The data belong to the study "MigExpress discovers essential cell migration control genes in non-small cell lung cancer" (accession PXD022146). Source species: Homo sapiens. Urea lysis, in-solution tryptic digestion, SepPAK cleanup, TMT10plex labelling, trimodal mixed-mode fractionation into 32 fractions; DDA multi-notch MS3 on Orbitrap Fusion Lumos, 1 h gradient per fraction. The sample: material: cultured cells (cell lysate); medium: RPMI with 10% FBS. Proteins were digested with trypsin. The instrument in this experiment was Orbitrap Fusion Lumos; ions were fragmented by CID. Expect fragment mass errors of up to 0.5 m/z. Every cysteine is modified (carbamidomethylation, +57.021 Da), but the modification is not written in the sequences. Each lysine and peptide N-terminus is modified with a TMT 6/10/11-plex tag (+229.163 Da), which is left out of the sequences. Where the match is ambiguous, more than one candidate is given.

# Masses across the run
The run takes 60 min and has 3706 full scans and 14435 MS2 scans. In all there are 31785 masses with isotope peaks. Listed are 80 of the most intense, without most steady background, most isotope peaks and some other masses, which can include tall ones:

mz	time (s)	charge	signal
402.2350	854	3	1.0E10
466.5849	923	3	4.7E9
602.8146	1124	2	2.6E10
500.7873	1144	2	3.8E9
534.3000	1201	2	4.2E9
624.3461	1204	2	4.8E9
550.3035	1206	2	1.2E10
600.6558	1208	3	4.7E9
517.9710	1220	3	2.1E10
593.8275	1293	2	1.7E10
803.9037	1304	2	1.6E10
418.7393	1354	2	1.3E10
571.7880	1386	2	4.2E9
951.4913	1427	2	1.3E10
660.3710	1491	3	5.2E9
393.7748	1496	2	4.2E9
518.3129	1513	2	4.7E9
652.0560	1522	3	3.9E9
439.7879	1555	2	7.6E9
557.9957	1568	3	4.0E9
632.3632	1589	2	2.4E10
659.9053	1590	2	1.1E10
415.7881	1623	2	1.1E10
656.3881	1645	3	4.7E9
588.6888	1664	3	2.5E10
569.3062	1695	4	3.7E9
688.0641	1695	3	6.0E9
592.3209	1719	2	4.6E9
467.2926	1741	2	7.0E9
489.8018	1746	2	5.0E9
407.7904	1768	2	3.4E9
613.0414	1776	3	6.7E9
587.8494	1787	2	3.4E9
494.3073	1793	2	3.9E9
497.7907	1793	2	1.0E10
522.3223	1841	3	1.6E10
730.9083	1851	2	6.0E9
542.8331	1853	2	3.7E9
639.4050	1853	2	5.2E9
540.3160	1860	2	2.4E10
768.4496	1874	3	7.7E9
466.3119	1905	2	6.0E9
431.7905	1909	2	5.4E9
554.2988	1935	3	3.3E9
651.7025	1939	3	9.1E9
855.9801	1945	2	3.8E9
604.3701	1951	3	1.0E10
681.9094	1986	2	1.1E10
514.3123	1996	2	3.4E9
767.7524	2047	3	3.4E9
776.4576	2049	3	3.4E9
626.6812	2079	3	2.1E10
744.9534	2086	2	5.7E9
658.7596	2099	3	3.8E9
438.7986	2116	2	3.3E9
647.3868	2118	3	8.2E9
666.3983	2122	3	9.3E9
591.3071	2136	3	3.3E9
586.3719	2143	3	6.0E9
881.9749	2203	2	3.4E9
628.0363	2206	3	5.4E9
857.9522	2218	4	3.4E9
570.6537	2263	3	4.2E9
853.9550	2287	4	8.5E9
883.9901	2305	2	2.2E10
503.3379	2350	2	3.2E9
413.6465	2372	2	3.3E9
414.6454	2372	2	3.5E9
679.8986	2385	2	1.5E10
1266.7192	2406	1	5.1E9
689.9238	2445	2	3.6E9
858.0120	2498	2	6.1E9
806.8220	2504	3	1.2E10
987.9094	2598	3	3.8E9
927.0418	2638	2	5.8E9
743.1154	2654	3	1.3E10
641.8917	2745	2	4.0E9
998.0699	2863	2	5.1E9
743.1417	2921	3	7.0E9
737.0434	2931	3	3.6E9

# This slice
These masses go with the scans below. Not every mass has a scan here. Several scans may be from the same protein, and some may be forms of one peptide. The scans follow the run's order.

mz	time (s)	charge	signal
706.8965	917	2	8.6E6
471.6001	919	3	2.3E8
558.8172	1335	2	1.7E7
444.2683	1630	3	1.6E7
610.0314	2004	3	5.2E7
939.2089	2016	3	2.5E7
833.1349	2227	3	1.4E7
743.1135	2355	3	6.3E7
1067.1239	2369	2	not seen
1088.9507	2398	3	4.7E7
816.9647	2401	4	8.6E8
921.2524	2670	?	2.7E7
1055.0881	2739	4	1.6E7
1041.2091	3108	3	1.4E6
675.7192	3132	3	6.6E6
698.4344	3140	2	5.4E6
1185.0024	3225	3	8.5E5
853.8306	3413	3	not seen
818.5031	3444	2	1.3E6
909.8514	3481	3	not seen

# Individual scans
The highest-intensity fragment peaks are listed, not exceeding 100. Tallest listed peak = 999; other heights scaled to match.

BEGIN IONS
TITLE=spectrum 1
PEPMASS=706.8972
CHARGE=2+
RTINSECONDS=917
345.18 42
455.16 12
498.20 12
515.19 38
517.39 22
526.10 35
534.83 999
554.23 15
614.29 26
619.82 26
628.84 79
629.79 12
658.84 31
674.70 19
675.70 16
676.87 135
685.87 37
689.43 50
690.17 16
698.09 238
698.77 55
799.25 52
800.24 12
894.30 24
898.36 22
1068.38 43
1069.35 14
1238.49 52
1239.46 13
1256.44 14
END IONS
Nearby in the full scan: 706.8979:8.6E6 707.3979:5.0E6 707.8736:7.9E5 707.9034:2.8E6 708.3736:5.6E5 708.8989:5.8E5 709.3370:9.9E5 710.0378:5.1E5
Candidate: DLRGQVPGGER
ID confidence: 99%
Identified fragments: 534.83 y10++, 698.09 p-H2O++, 1238.49 b10, 1068.38 y10, 345.18 b1, 515.19 y5, 619.82 b10++, 898.36 b6, 1069.35 y10 iso1, 1239.46 b10 iso1

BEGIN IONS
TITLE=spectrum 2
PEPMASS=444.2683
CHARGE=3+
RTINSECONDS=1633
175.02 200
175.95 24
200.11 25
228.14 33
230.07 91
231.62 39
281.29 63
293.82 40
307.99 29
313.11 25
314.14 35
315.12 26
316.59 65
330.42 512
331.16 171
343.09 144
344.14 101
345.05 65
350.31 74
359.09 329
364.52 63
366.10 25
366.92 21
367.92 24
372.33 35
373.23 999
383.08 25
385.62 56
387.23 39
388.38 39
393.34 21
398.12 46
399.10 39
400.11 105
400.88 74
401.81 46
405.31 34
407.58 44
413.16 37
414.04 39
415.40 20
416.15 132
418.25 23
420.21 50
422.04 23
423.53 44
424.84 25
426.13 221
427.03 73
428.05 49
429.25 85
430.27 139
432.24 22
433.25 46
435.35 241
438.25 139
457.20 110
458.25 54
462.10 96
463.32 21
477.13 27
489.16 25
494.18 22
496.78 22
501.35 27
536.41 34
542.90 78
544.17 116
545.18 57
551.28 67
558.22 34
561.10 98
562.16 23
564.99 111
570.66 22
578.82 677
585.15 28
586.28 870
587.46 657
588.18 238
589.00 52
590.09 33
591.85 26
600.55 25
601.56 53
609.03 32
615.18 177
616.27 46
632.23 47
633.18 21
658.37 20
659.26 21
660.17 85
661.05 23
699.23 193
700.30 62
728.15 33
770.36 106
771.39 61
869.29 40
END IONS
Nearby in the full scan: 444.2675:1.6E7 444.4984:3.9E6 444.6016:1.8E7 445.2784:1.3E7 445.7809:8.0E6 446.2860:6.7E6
Candidate: NIELAVMRR
ID confidence: 99%
Identified fragments: 373.23 y6++, 586.28 b3, 578.82 b8++, 435.35 b6++, 426.13 b6-H2O++, 175.02 y1, 699.23 b4, 331.16 y2, 544.17 y4-NH3, 457.20 b2, 770.36 b5, 561.10 y4, 462.10 y3, 429.25 a2, 700.30 b4 iso1, 771.39 b5 iso1, 632.23 y5, 558.22 a3, 562.16 y4 iso1, 633.18 y5 iso1

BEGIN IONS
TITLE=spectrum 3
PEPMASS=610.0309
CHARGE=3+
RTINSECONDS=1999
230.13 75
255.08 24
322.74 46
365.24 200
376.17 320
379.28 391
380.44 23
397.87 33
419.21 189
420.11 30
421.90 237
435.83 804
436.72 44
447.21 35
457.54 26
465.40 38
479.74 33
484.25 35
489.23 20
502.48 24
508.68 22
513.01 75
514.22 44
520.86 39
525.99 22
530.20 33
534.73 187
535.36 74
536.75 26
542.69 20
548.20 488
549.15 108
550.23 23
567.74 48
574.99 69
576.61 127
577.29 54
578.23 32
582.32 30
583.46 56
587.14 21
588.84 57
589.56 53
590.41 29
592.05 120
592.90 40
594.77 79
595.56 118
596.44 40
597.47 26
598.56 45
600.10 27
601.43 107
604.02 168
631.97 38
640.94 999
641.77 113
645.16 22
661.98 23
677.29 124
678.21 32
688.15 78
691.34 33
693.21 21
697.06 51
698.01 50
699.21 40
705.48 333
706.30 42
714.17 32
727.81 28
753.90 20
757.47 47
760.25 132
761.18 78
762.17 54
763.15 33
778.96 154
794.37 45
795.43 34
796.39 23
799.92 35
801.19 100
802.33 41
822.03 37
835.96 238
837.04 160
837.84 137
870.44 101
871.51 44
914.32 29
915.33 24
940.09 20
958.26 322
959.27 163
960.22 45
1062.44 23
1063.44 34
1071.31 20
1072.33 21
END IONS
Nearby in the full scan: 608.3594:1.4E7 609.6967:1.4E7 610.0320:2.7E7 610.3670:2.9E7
Candidate: KGLLPTPDEFPR
ID confidence: 99%
Identified fragments: 640.94 b8++, 435.83 b4++, 548.20 y4, 379.28 b3++, 705.48 b9++, 958.26 y8, 419.21 y3, 534.73 b6++, 604.02 p-H2O+++, 959.27 y8 iso1, 778.96 b10++, 760.25 y6, 549.15 y4 iso1, 870.44 b4, 761.18 y6 iso1, 757.47 b3, 871.51 b4 iso1, 420.11 y3 iso1

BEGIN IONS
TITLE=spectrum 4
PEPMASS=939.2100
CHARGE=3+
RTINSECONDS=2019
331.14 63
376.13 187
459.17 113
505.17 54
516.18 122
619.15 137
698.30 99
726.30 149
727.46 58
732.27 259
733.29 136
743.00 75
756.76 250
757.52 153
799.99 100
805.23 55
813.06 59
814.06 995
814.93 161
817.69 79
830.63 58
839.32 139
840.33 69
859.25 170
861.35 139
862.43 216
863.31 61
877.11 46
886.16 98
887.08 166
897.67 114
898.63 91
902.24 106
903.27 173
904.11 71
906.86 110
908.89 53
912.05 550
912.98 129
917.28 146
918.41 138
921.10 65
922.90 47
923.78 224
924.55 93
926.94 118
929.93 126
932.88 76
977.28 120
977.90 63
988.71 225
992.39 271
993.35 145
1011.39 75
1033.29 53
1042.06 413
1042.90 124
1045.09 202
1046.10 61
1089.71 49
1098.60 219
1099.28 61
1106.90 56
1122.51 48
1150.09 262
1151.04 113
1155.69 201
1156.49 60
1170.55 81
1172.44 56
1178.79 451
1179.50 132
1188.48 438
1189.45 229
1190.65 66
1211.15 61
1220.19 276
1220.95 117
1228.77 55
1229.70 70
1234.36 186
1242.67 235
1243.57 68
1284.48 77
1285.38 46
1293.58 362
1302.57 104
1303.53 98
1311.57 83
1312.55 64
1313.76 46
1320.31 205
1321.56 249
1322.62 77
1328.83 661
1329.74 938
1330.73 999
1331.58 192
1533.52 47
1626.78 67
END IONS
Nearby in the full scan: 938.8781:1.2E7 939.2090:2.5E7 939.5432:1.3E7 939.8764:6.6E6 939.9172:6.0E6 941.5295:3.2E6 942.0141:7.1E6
Candidate: TQGPILTASGKNPVMELNEK selected as M+1
ID confidence: 99%
Identified fragments: 814.06 b12++, 912.05 b14++, 1178.79 y18++, 1188.48 y8, 1042.06 b16++, 1220.19 b19++, 992.39 y6, 1150.09 y17++, 732.27 y4, 756.76 b11++, 1242.67 y19++, 1189.45 y8 iso1, 988.71 y14++, 1098.60 b9 or b17++, 862.43 b13++, 1045.09 y15++, 1155.69 b18++ or b10, 376.13 y1, 859.25 y11++, 726.30 b5, 993.35 y6 iso1, 839.32 b6, 861.35 y5, 619.15 y3, 733.29 y4 iso1, 516.18 b3, 459.17 b2, 1302.57 y9, 698.30 a5, 1303.53 y9 iso1, 1170.55 y8-H2O, 1284.48 y9-H2O, 932.88 p-H2O+++, 1011.39 b8, 840.33 b6 iso1, 1626.78 b12, 331.14 b1, 1211.15 b19-H2O++, 727.46 b5 iso1, 830.63 y10++, 505.17 y2, 1089.71 b17-H2O++, 1285.38 y9-H2O iso1

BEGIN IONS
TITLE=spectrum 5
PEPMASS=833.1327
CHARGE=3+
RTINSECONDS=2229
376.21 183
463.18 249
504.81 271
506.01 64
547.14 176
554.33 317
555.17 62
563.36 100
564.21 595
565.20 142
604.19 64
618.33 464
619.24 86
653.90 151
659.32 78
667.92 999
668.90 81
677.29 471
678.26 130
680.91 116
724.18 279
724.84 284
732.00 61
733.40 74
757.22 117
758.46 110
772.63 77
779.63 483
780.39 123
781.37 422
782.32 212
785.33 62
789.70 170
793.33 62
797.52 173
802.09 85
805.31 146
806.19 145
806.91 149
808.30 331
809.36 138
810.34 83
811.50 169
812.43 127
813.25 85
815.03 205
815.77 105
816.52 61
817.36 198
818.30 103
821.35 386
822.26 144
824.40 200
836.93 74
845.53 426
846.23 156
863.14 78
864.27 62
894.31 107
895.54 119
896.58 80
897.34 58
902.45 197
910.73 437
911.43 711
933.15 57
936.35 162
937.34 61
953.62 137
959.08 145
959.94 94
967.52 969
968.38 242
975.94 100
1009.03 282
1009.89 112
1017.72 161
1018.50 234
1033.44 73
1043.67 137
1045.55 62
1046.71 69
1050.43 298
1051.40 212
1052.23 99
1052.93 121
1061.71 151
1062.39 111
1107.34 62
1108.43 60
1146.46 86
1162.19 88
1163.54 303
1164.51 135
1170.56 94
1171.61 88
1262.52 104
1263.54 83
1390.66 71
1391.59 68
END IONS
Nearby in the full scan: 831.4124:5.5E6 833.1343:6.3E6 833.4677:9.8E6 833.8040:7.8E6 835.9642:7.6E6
Candidate: TSEPLHNVQVLNQMITSK
ID confidence: 99%
Identified fragments: 667.92 b10++, 967.52 b15++, 911.43 b14++, 564.21 y3, 677.29 y4, 618.33 b9++, 845.53 b13++, 781.37 b12++, 808.30 y5, 554.33 b8++, 1163.54 y8, 1050.43 y7, 1009.03 b16-H2O++, 504.81 b7++, 463.18 y2, 1051.40 y7 iso1, 376.21 y1, 547.14 b3, 936.35 y6, 1061.71 b17++, 565.20 y3 iso1, 809.36 y5 iso1, 1164.51 y8 iso1, 678.26 y4 iso1, 757.22 b5, 894.31 b6, 1262.52 y9, 975.94 y15++, 1146.46 y8-NH3, 1263.54 y9 iso1, 1033.44 y7-NH3, 1390.66 y10, 1391.59 y10 iso1, 793.33 y12-H2O++, 1107.34 b8, 937.34 y6 iso1

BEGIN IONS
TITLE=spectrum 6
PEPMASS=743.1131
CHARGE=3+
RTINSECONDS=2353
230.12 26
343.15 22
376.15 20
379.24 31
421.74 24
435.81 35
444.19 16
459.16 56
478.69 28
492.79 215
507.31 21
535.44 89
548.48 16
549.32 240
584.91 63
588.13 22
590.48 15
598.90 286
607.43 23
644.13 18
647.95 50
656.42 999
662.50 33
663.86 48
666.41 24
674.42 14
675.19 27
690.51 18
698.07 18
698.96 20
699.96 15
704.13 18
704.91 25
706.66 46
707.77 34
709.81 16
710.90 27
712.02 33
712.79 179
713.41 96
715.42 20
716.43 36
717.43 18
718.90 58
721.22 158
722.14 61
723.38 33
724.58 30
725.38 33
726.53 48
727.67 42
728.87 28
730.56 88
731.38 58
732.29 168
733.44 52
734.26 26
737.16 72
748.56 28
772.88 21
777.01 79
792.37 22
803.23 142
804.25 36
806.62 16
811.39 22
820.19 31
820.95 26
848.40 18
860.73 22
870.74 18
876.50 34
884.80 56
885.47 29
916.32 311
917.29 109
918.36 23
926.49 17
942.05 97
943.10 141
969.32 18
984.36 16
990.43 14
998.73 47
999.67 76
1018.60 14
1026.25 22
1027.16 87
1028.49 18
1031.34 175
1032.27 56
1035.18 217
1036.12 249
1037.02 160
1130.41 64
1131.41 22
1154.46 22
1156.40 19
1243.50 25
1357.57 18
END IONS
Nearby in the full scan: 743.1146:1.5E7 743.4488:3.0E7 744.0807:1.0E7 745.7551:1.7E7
Candidate: IGKLNLVDLAGSENIGR
ID confidence: 99%
Identified fragments: 656.42 b8++, 916.32 y9, 598.90 b7++, 549.32 b6++, 492.79 b5++, 712.79 b9++, 1031.34 y10, 732.29 y7, 803.23 y8, 943.10 y16++, 917.29 y9 iso1, 942.05 b14++, 1027.16 b16++, 777.01 b11++, 1130.41 y11, 1032.27 y10 iso1, 459.16 y4, 733.44 y7 iso1, 804.25 y8 iso1, 675.19 y6, 1243.50 y12, 1131.41 y11 iso1, 588.13 y5, 343.15 b1, 1357.57 y13

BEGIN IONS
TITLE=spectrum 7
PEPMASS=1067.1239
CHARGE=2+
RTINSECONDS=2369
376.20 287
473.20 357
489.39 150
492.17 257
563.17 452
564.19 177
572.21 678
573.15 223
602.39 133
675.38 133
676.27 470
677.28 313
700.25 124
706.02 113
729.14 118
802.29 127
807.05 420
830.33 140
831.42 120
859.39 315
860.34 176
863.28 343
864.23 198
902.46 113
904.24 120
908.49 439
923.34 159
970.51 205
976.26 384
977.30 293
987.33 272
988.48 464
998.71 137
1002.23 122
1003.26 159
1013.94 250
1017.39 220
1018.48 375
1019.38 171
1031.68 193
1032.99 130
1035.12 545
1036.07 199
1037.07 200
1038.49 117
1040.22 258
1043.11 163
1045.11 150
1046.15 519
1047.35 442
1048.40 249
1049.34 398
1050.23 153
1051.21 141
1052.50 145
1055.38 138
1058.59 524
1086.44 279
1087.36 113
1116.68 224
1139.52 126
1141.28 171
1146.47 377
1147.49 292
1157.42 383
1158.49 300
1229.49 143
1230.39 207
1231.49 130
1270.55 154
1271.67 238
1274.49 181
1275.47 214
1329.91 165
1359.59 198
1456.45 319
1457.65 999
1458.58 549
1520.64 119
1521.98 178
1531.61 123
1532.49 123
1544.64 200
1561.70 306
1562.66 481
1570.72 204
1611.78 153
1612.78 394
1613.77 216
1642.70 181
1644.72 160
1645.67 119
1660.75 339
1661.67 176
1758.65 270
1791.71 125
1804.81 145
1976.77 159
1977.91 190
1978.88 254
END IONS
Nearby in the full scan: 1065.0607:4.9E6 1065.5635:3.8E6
Candidate: INDQYIAVQGAELIK
ID confidence: 99%
Identified fragments: 572.21 b3, 976.26 b6, 1157.42 y9, 1146.47 b8, 863.28 b5, 859.39 y6, 1561.70 y12, 1158.49 y9 iso1, 977.30 b6 iso1, 1147.49 b8 iso1, 376.20 y1, 1086.44 y8, 987.33 y7, 573.15 b3 iso1, 864.23 b5 iso1, 1274.49 b9, 860.34 y6 iso1, 1644.72 b13, 1270.55 y10, 602.39 y3, 802.29 y5, 1139.52 y9-H2O, 700.25 b4, 1532.49 b12 iso1, 1531.61 b12, 1645.67 b13 iso1, 1087.36 y8 iso1

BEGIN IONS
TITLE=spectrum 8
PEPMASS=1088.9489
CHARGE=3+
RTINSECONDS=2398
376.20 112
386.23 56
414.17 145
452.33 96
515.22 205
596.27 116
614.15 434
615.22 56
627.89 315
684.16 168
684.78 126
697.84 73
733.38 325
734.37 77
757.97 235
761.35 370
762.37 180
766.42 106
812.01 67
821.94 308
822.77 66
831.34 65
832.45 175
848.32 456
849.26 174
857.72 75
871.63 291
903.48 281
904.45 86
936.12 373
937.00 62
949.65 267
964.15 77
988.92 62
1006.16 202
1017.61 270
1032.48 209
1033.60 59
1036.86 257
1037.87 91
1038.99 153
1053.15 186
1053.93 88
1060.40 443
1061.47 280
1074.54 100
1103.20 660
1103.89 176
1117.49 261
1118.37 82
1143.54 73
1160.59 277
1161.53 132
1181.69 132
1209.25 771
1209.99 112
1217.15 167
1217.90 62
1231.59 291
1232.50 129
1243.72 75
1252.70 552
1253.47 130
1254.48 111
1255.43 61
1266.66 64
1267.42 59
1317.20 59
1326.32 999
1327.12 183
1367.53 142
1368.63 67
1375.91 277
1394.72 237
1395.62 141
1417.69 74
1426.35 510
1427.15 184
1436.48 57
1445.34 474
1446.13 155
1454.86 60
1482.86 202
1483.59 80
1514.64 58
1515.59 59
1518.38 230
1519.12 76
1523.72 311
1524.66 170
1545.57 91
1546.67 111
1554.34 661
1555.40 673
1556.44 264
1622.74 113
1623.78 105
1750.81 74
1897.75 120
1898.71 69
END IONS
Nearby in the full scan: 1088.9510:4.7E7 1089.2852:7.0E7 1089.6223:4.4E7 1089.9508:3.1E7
Candidate: AITVFSPDGHLFQVEYAQEAVKK
ID confidence: 99%
Identified fragments: 1326.32 y19++, 1209.25 y17++, 1103.20 y15++, 1252.70 y18++, 1426.35 y21++, 1445.34 b22++, 848.32 b6, 1060.40 b8, 614.15 b4, 936.12 b15++, 761.35 b5, 733.38 y2, 627.89 b10++, 1523.72 y9, 821.94 b13++, 871.63 b14++, 1231.59 y7, 903.48 y4, 1061.47 b8 iso1, 1375.91 y20++, 1160.59 y6, 1017.61 b16++, 949.65 y12++, 1117.49 b9, 1394.72 y8, 757.97 b12++, 1032.48 y5 or a8, 515.22 b3, 1006.16 y13++, 1482.86 y22++, 1053.15 b17++, 762.37 b5 iso1, 832.45 y3, 849.26 b6 iso1, 1524.66 y9 iso1, 684.16 b11++, 1217.15 b20++, 414.17 b2, 1367.53 b11, 1395.62 y8 iso1, 1181.69 b19++, 1161.53 y6 iso1, 1232.50 y7 iso1, 596.27 b4-H2O, 1622.74 y10, 376.20 y1, 1623.78 y10 iso1, 1074.54 y14++, 452.33 y4++, 904.45 y4 iso1, 1118.37 b9 iso1, 734.37 y2 iso1, 1243.72 y18-H2O++, 1750.81 y11, 1143.54 y6-NH3, 697.84 y8++, 1368.63 b11 iso1, 812.01 y10++, 831.34 b6-NH3, 1266.66 b21++, 988.92 y22+++, 1515.59 b12 iso1, 1317.20 y19-H2O++, 1514.64 b12, 386.23 a2, 615.22 b4 iso1

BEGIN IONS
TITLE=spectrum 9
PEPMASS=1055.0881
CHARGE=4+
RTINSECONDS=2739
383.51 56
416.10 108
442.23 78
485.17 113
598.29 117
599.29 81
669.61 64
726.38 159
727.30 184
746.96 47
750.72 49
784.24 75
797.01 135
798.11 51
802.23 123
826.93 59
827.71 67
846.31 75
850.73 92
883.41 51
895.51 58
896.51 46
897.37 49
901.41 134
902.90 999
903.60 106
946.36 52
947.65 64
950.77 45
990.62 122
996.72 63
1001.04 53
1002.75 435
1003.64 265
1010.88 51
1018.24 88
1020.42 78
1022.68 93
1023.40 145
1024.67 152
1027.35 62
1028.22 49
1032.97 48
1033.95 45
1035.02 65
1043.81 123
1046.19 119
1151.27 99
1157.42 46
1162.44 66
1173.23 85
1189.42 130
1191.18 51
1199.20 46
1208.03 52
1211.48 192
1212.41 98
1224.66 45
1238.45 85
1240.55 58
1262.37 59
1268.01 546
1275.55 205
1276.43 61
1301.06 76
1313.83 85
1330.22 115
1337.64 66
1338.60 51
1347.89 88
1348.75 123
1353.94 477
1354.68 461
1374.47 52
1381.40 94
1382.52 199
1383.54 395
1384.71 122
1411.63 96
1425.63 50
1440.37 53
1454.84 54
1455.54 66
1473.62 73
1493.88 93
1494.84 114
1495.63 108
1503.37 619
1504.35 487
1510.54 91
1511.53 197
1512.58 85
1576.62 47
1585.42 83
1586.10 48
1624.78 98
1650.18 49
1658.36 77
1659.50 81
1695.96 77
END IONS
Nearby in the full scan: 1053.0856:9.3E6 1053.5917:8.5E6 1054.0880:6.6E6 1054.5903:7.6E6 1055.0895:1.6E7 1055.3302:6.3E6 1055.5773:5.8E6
Candidate: SVPTSTVFYPSDGVATEKAVELAANTKGICFIR selected as M+1
ID confidence: 99%
Identified fragments: 902.90 y21+++, 1503.37 y24++, 1268.01 y31+++, 1353.94 y21++, 1002.75 y24+++, 1275.55 y19++, 1211.48 b9, 797.01 y12++, 901.41 b7, 1189.42 y17++ or b19-H2O++, 802.23 b6, 485.17 a3, 416.10 b2, 1151.27 b27+++, 1212.41 b9 iso1, 1411.63 y22++, 850.73 y19+++, 1510.54 b12, 1658.36 y26++, 1337.64 y9, 1454.84 y23++, 1440.37 b24++, 946.36 y15++, 1338.60 y9 iso1, 883.41 b7-H2O

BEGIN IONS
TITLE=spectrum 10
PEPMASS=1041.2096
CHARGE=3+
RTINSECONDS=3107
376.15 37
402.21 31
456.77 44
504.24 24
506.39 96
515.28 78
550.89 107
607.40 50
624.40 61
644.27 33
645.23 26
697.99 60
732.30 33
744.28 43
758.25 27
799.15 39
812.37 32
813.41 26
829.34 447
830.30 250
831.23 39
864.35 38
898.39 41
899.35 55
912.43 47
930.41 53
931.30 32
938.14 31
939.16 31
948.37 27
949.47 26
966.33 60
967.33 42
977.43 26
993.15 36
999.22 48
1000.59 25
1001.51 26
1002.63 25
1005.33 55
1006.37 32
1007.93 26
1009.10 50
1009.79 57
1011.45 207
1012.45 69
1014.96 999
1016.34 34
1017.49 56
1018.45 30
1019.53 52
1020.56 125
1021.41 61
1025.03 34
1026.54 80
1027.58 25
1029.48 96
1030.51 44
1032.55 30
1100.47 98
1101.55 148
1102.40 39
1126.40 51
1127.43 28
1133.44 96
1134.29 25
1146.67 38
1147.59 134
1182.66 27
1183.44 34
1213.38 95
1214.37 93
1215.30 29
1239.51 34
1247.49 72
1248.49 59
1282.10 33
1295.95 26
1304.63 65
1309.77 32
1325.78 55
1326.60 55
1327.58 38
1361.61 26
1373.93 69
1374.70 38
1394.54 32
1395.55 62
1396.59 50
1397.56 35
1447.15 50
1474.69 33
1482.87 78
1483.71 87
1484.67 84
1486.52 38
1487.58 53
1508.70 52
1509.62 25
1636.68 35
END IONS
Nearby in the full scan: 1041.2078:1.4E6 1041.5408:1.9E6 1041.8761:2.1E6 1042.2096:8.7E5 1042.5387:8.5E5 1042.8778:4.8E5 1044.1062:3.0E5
Candidate: TAIENATVAFFLQCISCHPNNQK
ID confidence: 99%
Identified fragments: 829.34 y5 or b6, 1011.45 y14++ or b8-H2O, 550.89 b9++, 1100.47 b9, 1029.48 b8, 1213.38 y8, 515.28 b3, 1247.49 b10, 966.33 y6, 1248.49 b10 iso1, 930.41 b7, 1126.40 y7, 912.43 b7-H2O, 1030.51 b8 iso1, 967.33 y6 iso1, 898.39 b14++, 864.35 y12++, 1486.52 y10, 376.15 y1, 1239.51 y19++, 644.27 b4, 732.30 y4, 931.30 b7 iso1, 1394.54 b11, 402.21 b2, 1127.43 y7 iso1, 1182.66 y18++, 948.37 y6-H2O, 758.25 b5, 504.24 y2

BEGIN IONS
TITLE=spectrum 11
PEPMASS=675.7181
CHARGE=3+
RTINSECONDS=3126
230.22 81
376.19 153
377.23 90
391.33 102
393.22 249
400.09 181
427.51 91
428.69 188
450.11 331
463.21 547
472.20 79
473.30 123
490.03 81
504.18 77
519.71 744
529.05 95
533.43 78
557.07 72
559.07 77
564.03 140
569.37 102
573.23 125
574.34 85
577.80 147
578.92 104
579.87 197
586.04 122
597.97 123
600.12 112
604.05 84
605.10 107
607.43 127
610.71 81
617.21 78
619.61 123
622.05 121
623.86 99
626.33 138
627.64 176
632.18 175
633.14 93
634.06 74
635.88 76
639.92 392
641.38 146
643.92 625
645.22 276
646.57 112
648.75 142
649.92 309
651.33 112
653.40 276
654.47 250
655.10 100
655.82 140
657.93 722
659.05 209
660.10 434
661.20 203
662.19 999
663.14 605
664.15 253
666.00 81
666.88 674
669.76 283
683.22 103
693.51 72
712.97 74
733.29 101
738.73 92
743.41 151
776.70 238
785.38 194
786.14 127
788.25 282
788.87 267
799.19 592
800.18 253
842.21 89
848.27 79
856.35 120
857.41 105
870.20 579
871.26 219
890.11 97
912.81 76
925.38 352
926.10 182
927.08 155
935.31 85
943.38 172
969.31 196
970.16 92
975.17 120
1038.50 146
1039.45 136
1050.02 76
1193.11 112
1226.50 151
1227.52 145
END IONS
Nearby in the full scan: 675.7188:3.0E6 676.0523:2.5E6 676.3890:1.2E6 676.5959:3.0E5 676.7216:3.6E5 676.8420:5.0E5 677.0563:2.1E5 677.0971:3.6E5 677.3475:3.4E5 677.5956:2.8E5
Candidate: ITEVLASLVAHPDFQR
ID confidence: 99%
Identified fragments: 662.19 y5, 519.71 b8-H2O++, 799.19 y6, 870.20 y7, 450.11 y3, 669.76 p-H2O+++, 788.25 b13++, 800.18 y6 iso1, 871.26 y7 iso1, 969.31 y8, 785.38 b5, 926.10 b15++, 943.38 b7, 1226.50 b10, 1227.52 b10 iso1, 573.23 b3, 856.35 b6, 970.16 y8 iso1, 472.20 b7++

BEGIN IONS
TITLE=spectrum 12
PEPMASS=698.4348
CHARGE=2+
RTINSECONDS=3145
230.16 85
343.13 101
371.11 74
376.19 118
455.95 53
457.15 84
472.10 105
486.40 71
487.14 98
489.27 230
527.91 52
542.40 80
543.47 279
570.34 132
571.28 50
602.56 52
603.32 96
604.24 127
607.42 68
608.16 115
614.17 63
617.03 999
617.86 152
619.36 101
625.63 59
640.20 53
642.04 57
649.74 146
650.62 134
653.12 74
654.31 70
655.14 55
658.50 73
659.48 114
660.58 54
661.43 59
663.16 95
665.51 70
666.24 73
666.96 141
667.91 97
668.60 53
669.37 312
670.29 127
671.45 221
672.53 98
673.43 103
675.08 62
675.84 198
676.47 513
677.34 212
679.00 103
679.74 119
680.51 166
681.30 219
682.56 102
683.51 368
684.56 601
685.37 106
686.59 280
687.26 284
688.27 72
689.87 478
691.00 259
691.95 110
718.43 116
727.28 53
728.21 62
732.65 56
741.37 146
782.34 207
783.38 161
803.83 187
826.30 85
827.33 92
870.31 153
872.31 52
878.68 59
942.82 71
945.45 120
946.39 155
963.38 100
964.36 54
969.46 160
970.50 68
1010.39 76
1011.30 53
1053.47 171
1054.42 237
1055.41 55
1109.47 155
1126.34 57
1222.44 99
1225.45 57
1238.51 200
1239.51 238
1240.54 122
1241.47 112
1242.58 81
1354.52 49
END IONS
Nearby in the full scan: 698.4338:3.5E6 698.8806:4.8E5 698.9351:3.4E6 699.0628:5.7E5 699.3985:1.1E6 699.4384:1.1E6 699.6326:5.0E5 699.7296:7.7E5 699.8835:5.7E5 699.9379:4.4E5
Candidate: LNLVIYYLR
ID confidence: 90%
Identified fragments: 669.37 b4, 782.34 b5, 1053.47 y8, 570.34 b3, 670.29 b4 iso1, 945.45 b6, 343.13 b1, 826.30 y6, 457.15 b2, 542.40 a3, 614.17 y4, 727.28 y5, 571.28 b3 iso1

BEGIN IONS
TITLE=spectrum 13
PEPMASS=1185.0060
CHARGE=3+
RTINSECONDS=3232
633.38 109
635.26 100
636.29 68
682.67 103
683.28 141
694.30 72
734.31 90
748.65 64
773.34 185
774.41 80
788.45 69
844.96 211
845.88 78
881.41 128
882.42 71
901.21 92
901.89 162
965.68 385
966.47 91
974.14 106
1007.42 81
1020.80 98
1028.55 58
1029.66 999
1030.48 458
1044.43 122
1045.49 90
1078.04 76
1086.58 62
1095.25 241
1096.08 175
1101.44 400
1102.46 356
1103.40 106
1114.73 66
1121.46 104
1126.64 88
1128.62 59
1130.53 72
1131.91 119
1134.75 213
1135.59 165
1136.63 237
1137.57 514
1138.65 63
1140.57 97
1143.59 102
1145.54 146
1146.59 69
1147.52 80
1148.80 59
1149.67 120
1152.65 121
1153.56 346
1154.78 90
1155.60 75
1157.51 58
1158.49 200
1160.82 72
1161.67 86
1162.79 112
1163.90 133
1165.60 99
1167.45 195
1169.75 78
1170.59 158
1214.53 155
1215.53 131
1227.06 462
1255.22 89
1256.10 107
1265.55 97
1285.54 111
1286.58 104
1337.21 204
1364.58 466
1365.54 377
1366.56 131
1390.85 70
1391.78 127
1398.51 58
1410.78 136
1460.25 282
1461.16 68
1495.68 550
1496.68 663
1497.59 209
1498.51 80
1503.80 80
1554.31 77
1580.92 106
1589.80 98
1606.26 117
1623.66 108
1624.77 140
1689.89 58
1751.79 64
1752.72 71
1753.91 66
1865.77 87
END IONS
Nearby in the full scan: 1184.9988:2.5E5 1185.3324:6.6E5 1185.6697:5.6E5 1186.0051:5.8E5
Candidate: LLSTEPHEEVPNILQQPLALGYFVSTAK
ID confidence: 99%
Identified fragments: 1029.66 b16++, 1496.68 y25-H2O++, 1495.68 y12, 1364.58 b10, 1227.06 b20++, 1101.44 y8, 965.68 b15++, 1365.54 b10 iso1, 1095.25 y18++, 1136.63 b8, 1134.75 b18++, 844.96 b13++, 773.34 b5, 901.89 b14++, 1214.53 y9, 1215.53 y9 iso1, 881.41 y6, 1044.43 y7, 1606.26 y27++, 1285.54 y10, 633.38 b9++, 1623.66 y13, 1286.58 y10 iso1, 682.67 b10++, 635.26 y4, 1265.55 b9, 1045.49 y7 iso1, 734.31 y5, 1255.22 b21++, 1007.42 b7, 774.41 b5 iso1, 1078.04 b17++, 882.42 y6 iso1, 1752.72 y14 iso1, 1390.85 y23++, 788.45 b12++, 1751.79 y14, 1398.51 y11

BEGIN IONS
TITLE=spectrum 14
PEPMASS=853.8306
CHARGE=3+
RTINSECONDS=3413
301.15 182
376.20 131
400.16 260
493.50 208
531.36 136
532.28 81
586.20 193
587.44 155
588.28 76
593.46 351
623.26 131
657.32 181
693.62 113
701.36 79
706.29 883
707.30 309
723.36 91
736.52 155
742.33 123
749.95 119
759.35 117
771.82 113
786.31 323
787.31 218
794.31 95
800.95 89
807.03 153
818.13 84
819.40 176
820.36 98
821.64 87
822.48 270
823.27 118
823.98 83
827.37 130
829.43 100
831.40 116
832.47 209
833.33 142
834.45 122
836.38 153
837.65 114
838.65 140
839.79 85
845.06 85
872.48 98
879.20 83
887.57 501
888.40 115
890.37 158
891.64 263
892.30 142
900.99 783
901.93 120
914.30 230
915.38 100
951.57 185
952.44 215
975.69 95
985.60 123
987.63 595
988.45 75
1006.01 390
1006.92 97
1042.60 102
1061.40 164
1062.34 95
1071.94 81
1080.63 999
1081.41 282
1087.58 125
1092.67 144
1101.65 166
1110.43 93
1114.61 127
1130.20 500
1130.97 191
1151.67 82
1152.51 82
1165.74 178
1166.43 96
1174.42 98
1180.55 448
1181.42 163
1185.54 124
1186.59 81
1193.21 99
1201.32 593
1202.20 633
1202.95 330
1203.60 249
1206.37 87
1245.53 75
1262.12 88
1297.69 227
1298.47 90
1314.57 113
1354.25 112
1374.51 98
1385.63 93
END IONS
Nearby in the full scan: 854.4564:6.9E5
Candidate: AVWAEAGFLAEAELLNLRK
ID confidence: 99%
Identified fragments: 1080.63 y17++, 900.99 b15++, 987.63 y16++, 887.57 y14++, 1130.20 y18++, 593.46 y8++, 786.31 b5, 400.16 b2, 914.30 b7, 586.20 b3, 301.15 b1, 657.32 b4, 1061.40 b8, 1092.67 b18++, 623.26 b10++, 376.20 y1, 1114.61 y7, 1185.54 y8, 985.60 y6, 749.95 y11++, 759.35 y4, 1314.57 y9, 693.62 y10++, 915.38 b7 iso1, 1174.42 b9, 1374.51 b11, 872.48 y5, 1062.34 b8 iso1, 1385.63 y10, 723.36 b12++, 1186.59 y8 iso1, 1245.53 b10

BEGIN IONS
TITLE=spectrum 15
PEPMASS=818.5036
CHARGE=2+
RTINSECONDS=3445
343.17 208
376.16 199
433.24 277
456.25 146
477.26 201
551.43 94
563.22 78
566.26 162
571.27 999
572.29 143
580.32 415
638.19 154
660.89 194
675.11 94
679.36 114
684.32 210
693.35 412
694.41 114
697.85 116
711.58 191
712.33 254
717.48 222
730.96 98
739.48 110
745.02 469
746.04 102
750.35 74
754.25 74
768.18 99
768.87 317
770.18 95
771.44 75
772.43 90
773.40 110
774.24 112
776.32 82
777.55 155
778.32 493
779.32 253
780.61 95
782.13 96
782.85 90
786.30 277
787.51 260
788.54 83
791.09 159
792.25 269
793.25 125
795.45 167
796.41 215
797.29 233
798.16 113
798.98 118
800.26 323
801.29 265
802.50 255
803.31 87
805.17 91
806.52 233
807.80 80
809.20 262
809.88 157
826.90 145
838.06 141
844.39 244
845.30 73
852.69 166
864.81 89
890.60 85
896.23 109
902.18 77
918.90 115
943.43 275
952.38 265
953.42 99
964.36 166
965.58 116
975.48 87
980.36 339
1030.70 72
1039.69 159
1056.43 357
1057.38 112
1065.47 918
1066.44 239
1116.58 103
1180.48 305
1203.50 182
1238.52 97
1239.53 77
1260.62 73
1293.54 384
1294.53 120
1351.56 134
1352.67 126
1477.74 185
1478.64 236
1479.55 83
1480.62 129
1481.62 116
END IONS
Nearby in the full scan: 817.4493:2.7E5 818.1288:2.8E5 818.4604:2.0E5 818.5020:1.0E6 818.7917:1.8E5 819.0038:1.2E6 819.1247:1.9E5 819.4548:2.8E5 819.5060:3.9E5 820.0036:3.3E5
Candidate: ILDLCVLFGK
ID confidence: 99%
Identified fragments: 571.27 b3, 1065.47 y7, 580.32 y3, 693.35 y4, 1293.54 y9, 1056.43 b7, 1180.48 y8, 433.24 y2, 943.43 b6, 792.25 y5, 952.38 y6, 844.39 b5, 1066.44 y7 iso1, 684.32 b4, 343.17 b1, 376.16 y1, 1203.50 b8, 456.25 b2, 572.29 b3 iso1, 793.25 y5 iso1, 1294.53 y9 iso1, 694.41 y4 iso1, 1057.38 b7 iso1, 953.42 y6 iso1, 563.22 y3-NH3, 1260.62 b9, 845.30 b5 iso1

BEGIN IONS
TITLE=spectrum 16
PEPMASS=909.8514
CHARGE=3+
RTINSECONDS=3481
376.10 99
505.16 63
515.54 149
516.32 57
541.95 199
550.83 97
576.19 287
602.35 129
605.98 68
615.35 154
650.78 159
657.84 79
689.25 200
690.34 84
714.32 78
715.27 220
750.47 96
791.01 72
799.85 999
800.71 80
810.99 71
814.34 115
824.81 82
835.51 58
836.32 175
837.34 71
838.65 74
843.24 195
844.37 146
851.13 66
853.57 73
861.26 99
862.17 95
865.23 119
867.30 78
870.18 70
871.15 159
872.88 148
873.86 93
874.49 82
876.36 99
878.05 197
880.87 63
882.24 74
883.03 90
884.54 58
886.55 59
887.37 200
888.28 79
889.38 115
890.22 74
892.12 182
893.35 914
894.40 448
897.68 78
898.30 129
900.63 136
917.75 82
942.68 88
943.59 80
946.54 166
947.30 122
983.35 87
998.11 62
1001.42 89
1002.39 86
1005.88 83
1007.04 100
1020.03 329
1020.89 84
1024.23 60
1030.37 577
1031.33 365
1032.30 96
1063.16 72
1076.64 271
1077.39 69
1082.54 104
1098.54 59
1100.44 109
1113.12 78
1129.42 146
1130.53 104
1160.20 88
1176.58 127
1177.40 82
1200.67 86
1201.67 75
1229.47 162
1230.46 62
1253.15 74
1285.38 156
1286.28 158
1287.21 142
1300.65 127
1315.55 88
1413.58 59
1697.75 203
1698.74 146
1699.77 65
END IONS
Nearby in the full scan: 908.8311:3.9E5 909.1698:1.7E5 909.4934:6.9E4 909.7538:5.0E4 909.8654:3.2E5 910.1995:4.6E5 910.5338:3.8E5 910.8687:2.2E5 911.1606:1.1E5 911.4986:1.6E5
Candidate: VCLIQGTVEALNAVHGFIAEK
ID confidence: 99%
Identified fragments: 799.85 b13++, 893.35 y6, 1030.37 y7, 894.40 y6 iso1, 1031.33 y7 iso1, 1020.03 b17++, 576.19 y3, 1076.64 b18++, 715.27 b4, 1697.75 b14, 689.25 y4, 843.24 b5, 836.32 y5, 946.54 b16++, 1229.47 b9, 650.78 b10++, 1129.42 y8, 1698.74 b14 iso1, 1176.58 b20++, 1300.65 b10, 814.34 y13++, 1100.44 b8, 1082.54 b8-H2O, 1130.53 y8 iso1, 1007.04 y17++, 876.36 y6-NH3, 376.10 y1, 1001.42 b7, 983.35 b7-H2O, 690.34 y4 iso1, 917.75 b15++, 657.84 y10++, 714.32 y11++, 882.24 b6-H2O, 837.34 y5 iso1, 505.16 y2, 1230.46 b9 iso1, 1413.58 b11

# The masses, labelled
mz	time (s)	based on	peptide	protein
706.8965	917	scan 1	DLRGQVPGGER	MCRIP1
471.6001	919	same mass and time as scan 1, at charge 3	DLRGQVPGGER	MCRIP1
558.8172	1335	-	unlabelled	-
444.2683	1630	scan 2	NIELAVMRR	PSMA7
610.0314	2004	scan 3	KGLLPTPDEFPR	WDR33
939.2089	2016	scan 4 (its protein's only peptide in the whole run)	TQGPILTASGKNPVMELNEK selected as M+1	STRBP (rests on one peptide)
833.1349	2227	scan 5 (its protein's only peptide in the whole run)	TSEPLHNVQVLNQMITSK	BUB1 (rests on one peptide)
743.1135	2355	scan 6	IGKLNLVDLAGSENIGR	KIF11
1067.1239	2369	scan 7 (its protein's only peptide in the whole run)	INDQYIAVQGAELIK	TMEM168 (rests on one peptide)
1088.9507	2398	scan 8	AITVFSPDGHLFQVEYAQEAVKK	PSMA7 (or a close relative)
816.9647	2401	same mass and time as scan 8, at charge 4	AITVFSPDGHLFQVEYAQEAVKK	PSMA7 (or a close relative)
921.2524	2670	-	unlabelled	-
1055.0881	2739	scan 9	SVPTSTVFYPSDGVATEKAVELAANTKGICFIR selected as M+1	TKT
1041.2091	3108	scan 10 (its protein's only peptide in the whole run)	TAIENATVAFFLQCISCHPNNQK	BIRC6 (rests on one peptide)
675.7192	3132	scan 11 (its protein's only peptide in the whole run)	ITEVLASLVAHPDFQR	JMJD4 (rests on one peptide)
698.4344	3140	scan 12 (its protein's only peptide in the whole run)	LNLVIYYLR	IFT56 (rests on one peptide)
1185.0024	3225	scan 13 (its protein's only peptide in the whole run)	LLSTEPHEEVPNILQQPLALGYFVSTAK	MED13 (rests on one peptide)
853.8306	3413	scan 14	AVWAEAGFLAEAELLNLRK	TKT
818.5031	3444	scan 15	ILDLCVLFGK	ASCC2
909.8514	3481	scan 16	VCLIQGTVEALNAVHGFIAEK	NOVA1

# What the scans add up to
- Scans 2 and 8: 2 peptides of Proteasome subunit alpha type-7 (PSMA7, O14818). These scans cover residues 6-28 and 205-213 of its 248 residues. 1 of the peptides could also come from a close relative.
- Scans 9 and 14: 2 peptides of Transketolase (TKT, P29401). These scans cover residues 84-102 and 439-471 of its 623 residues.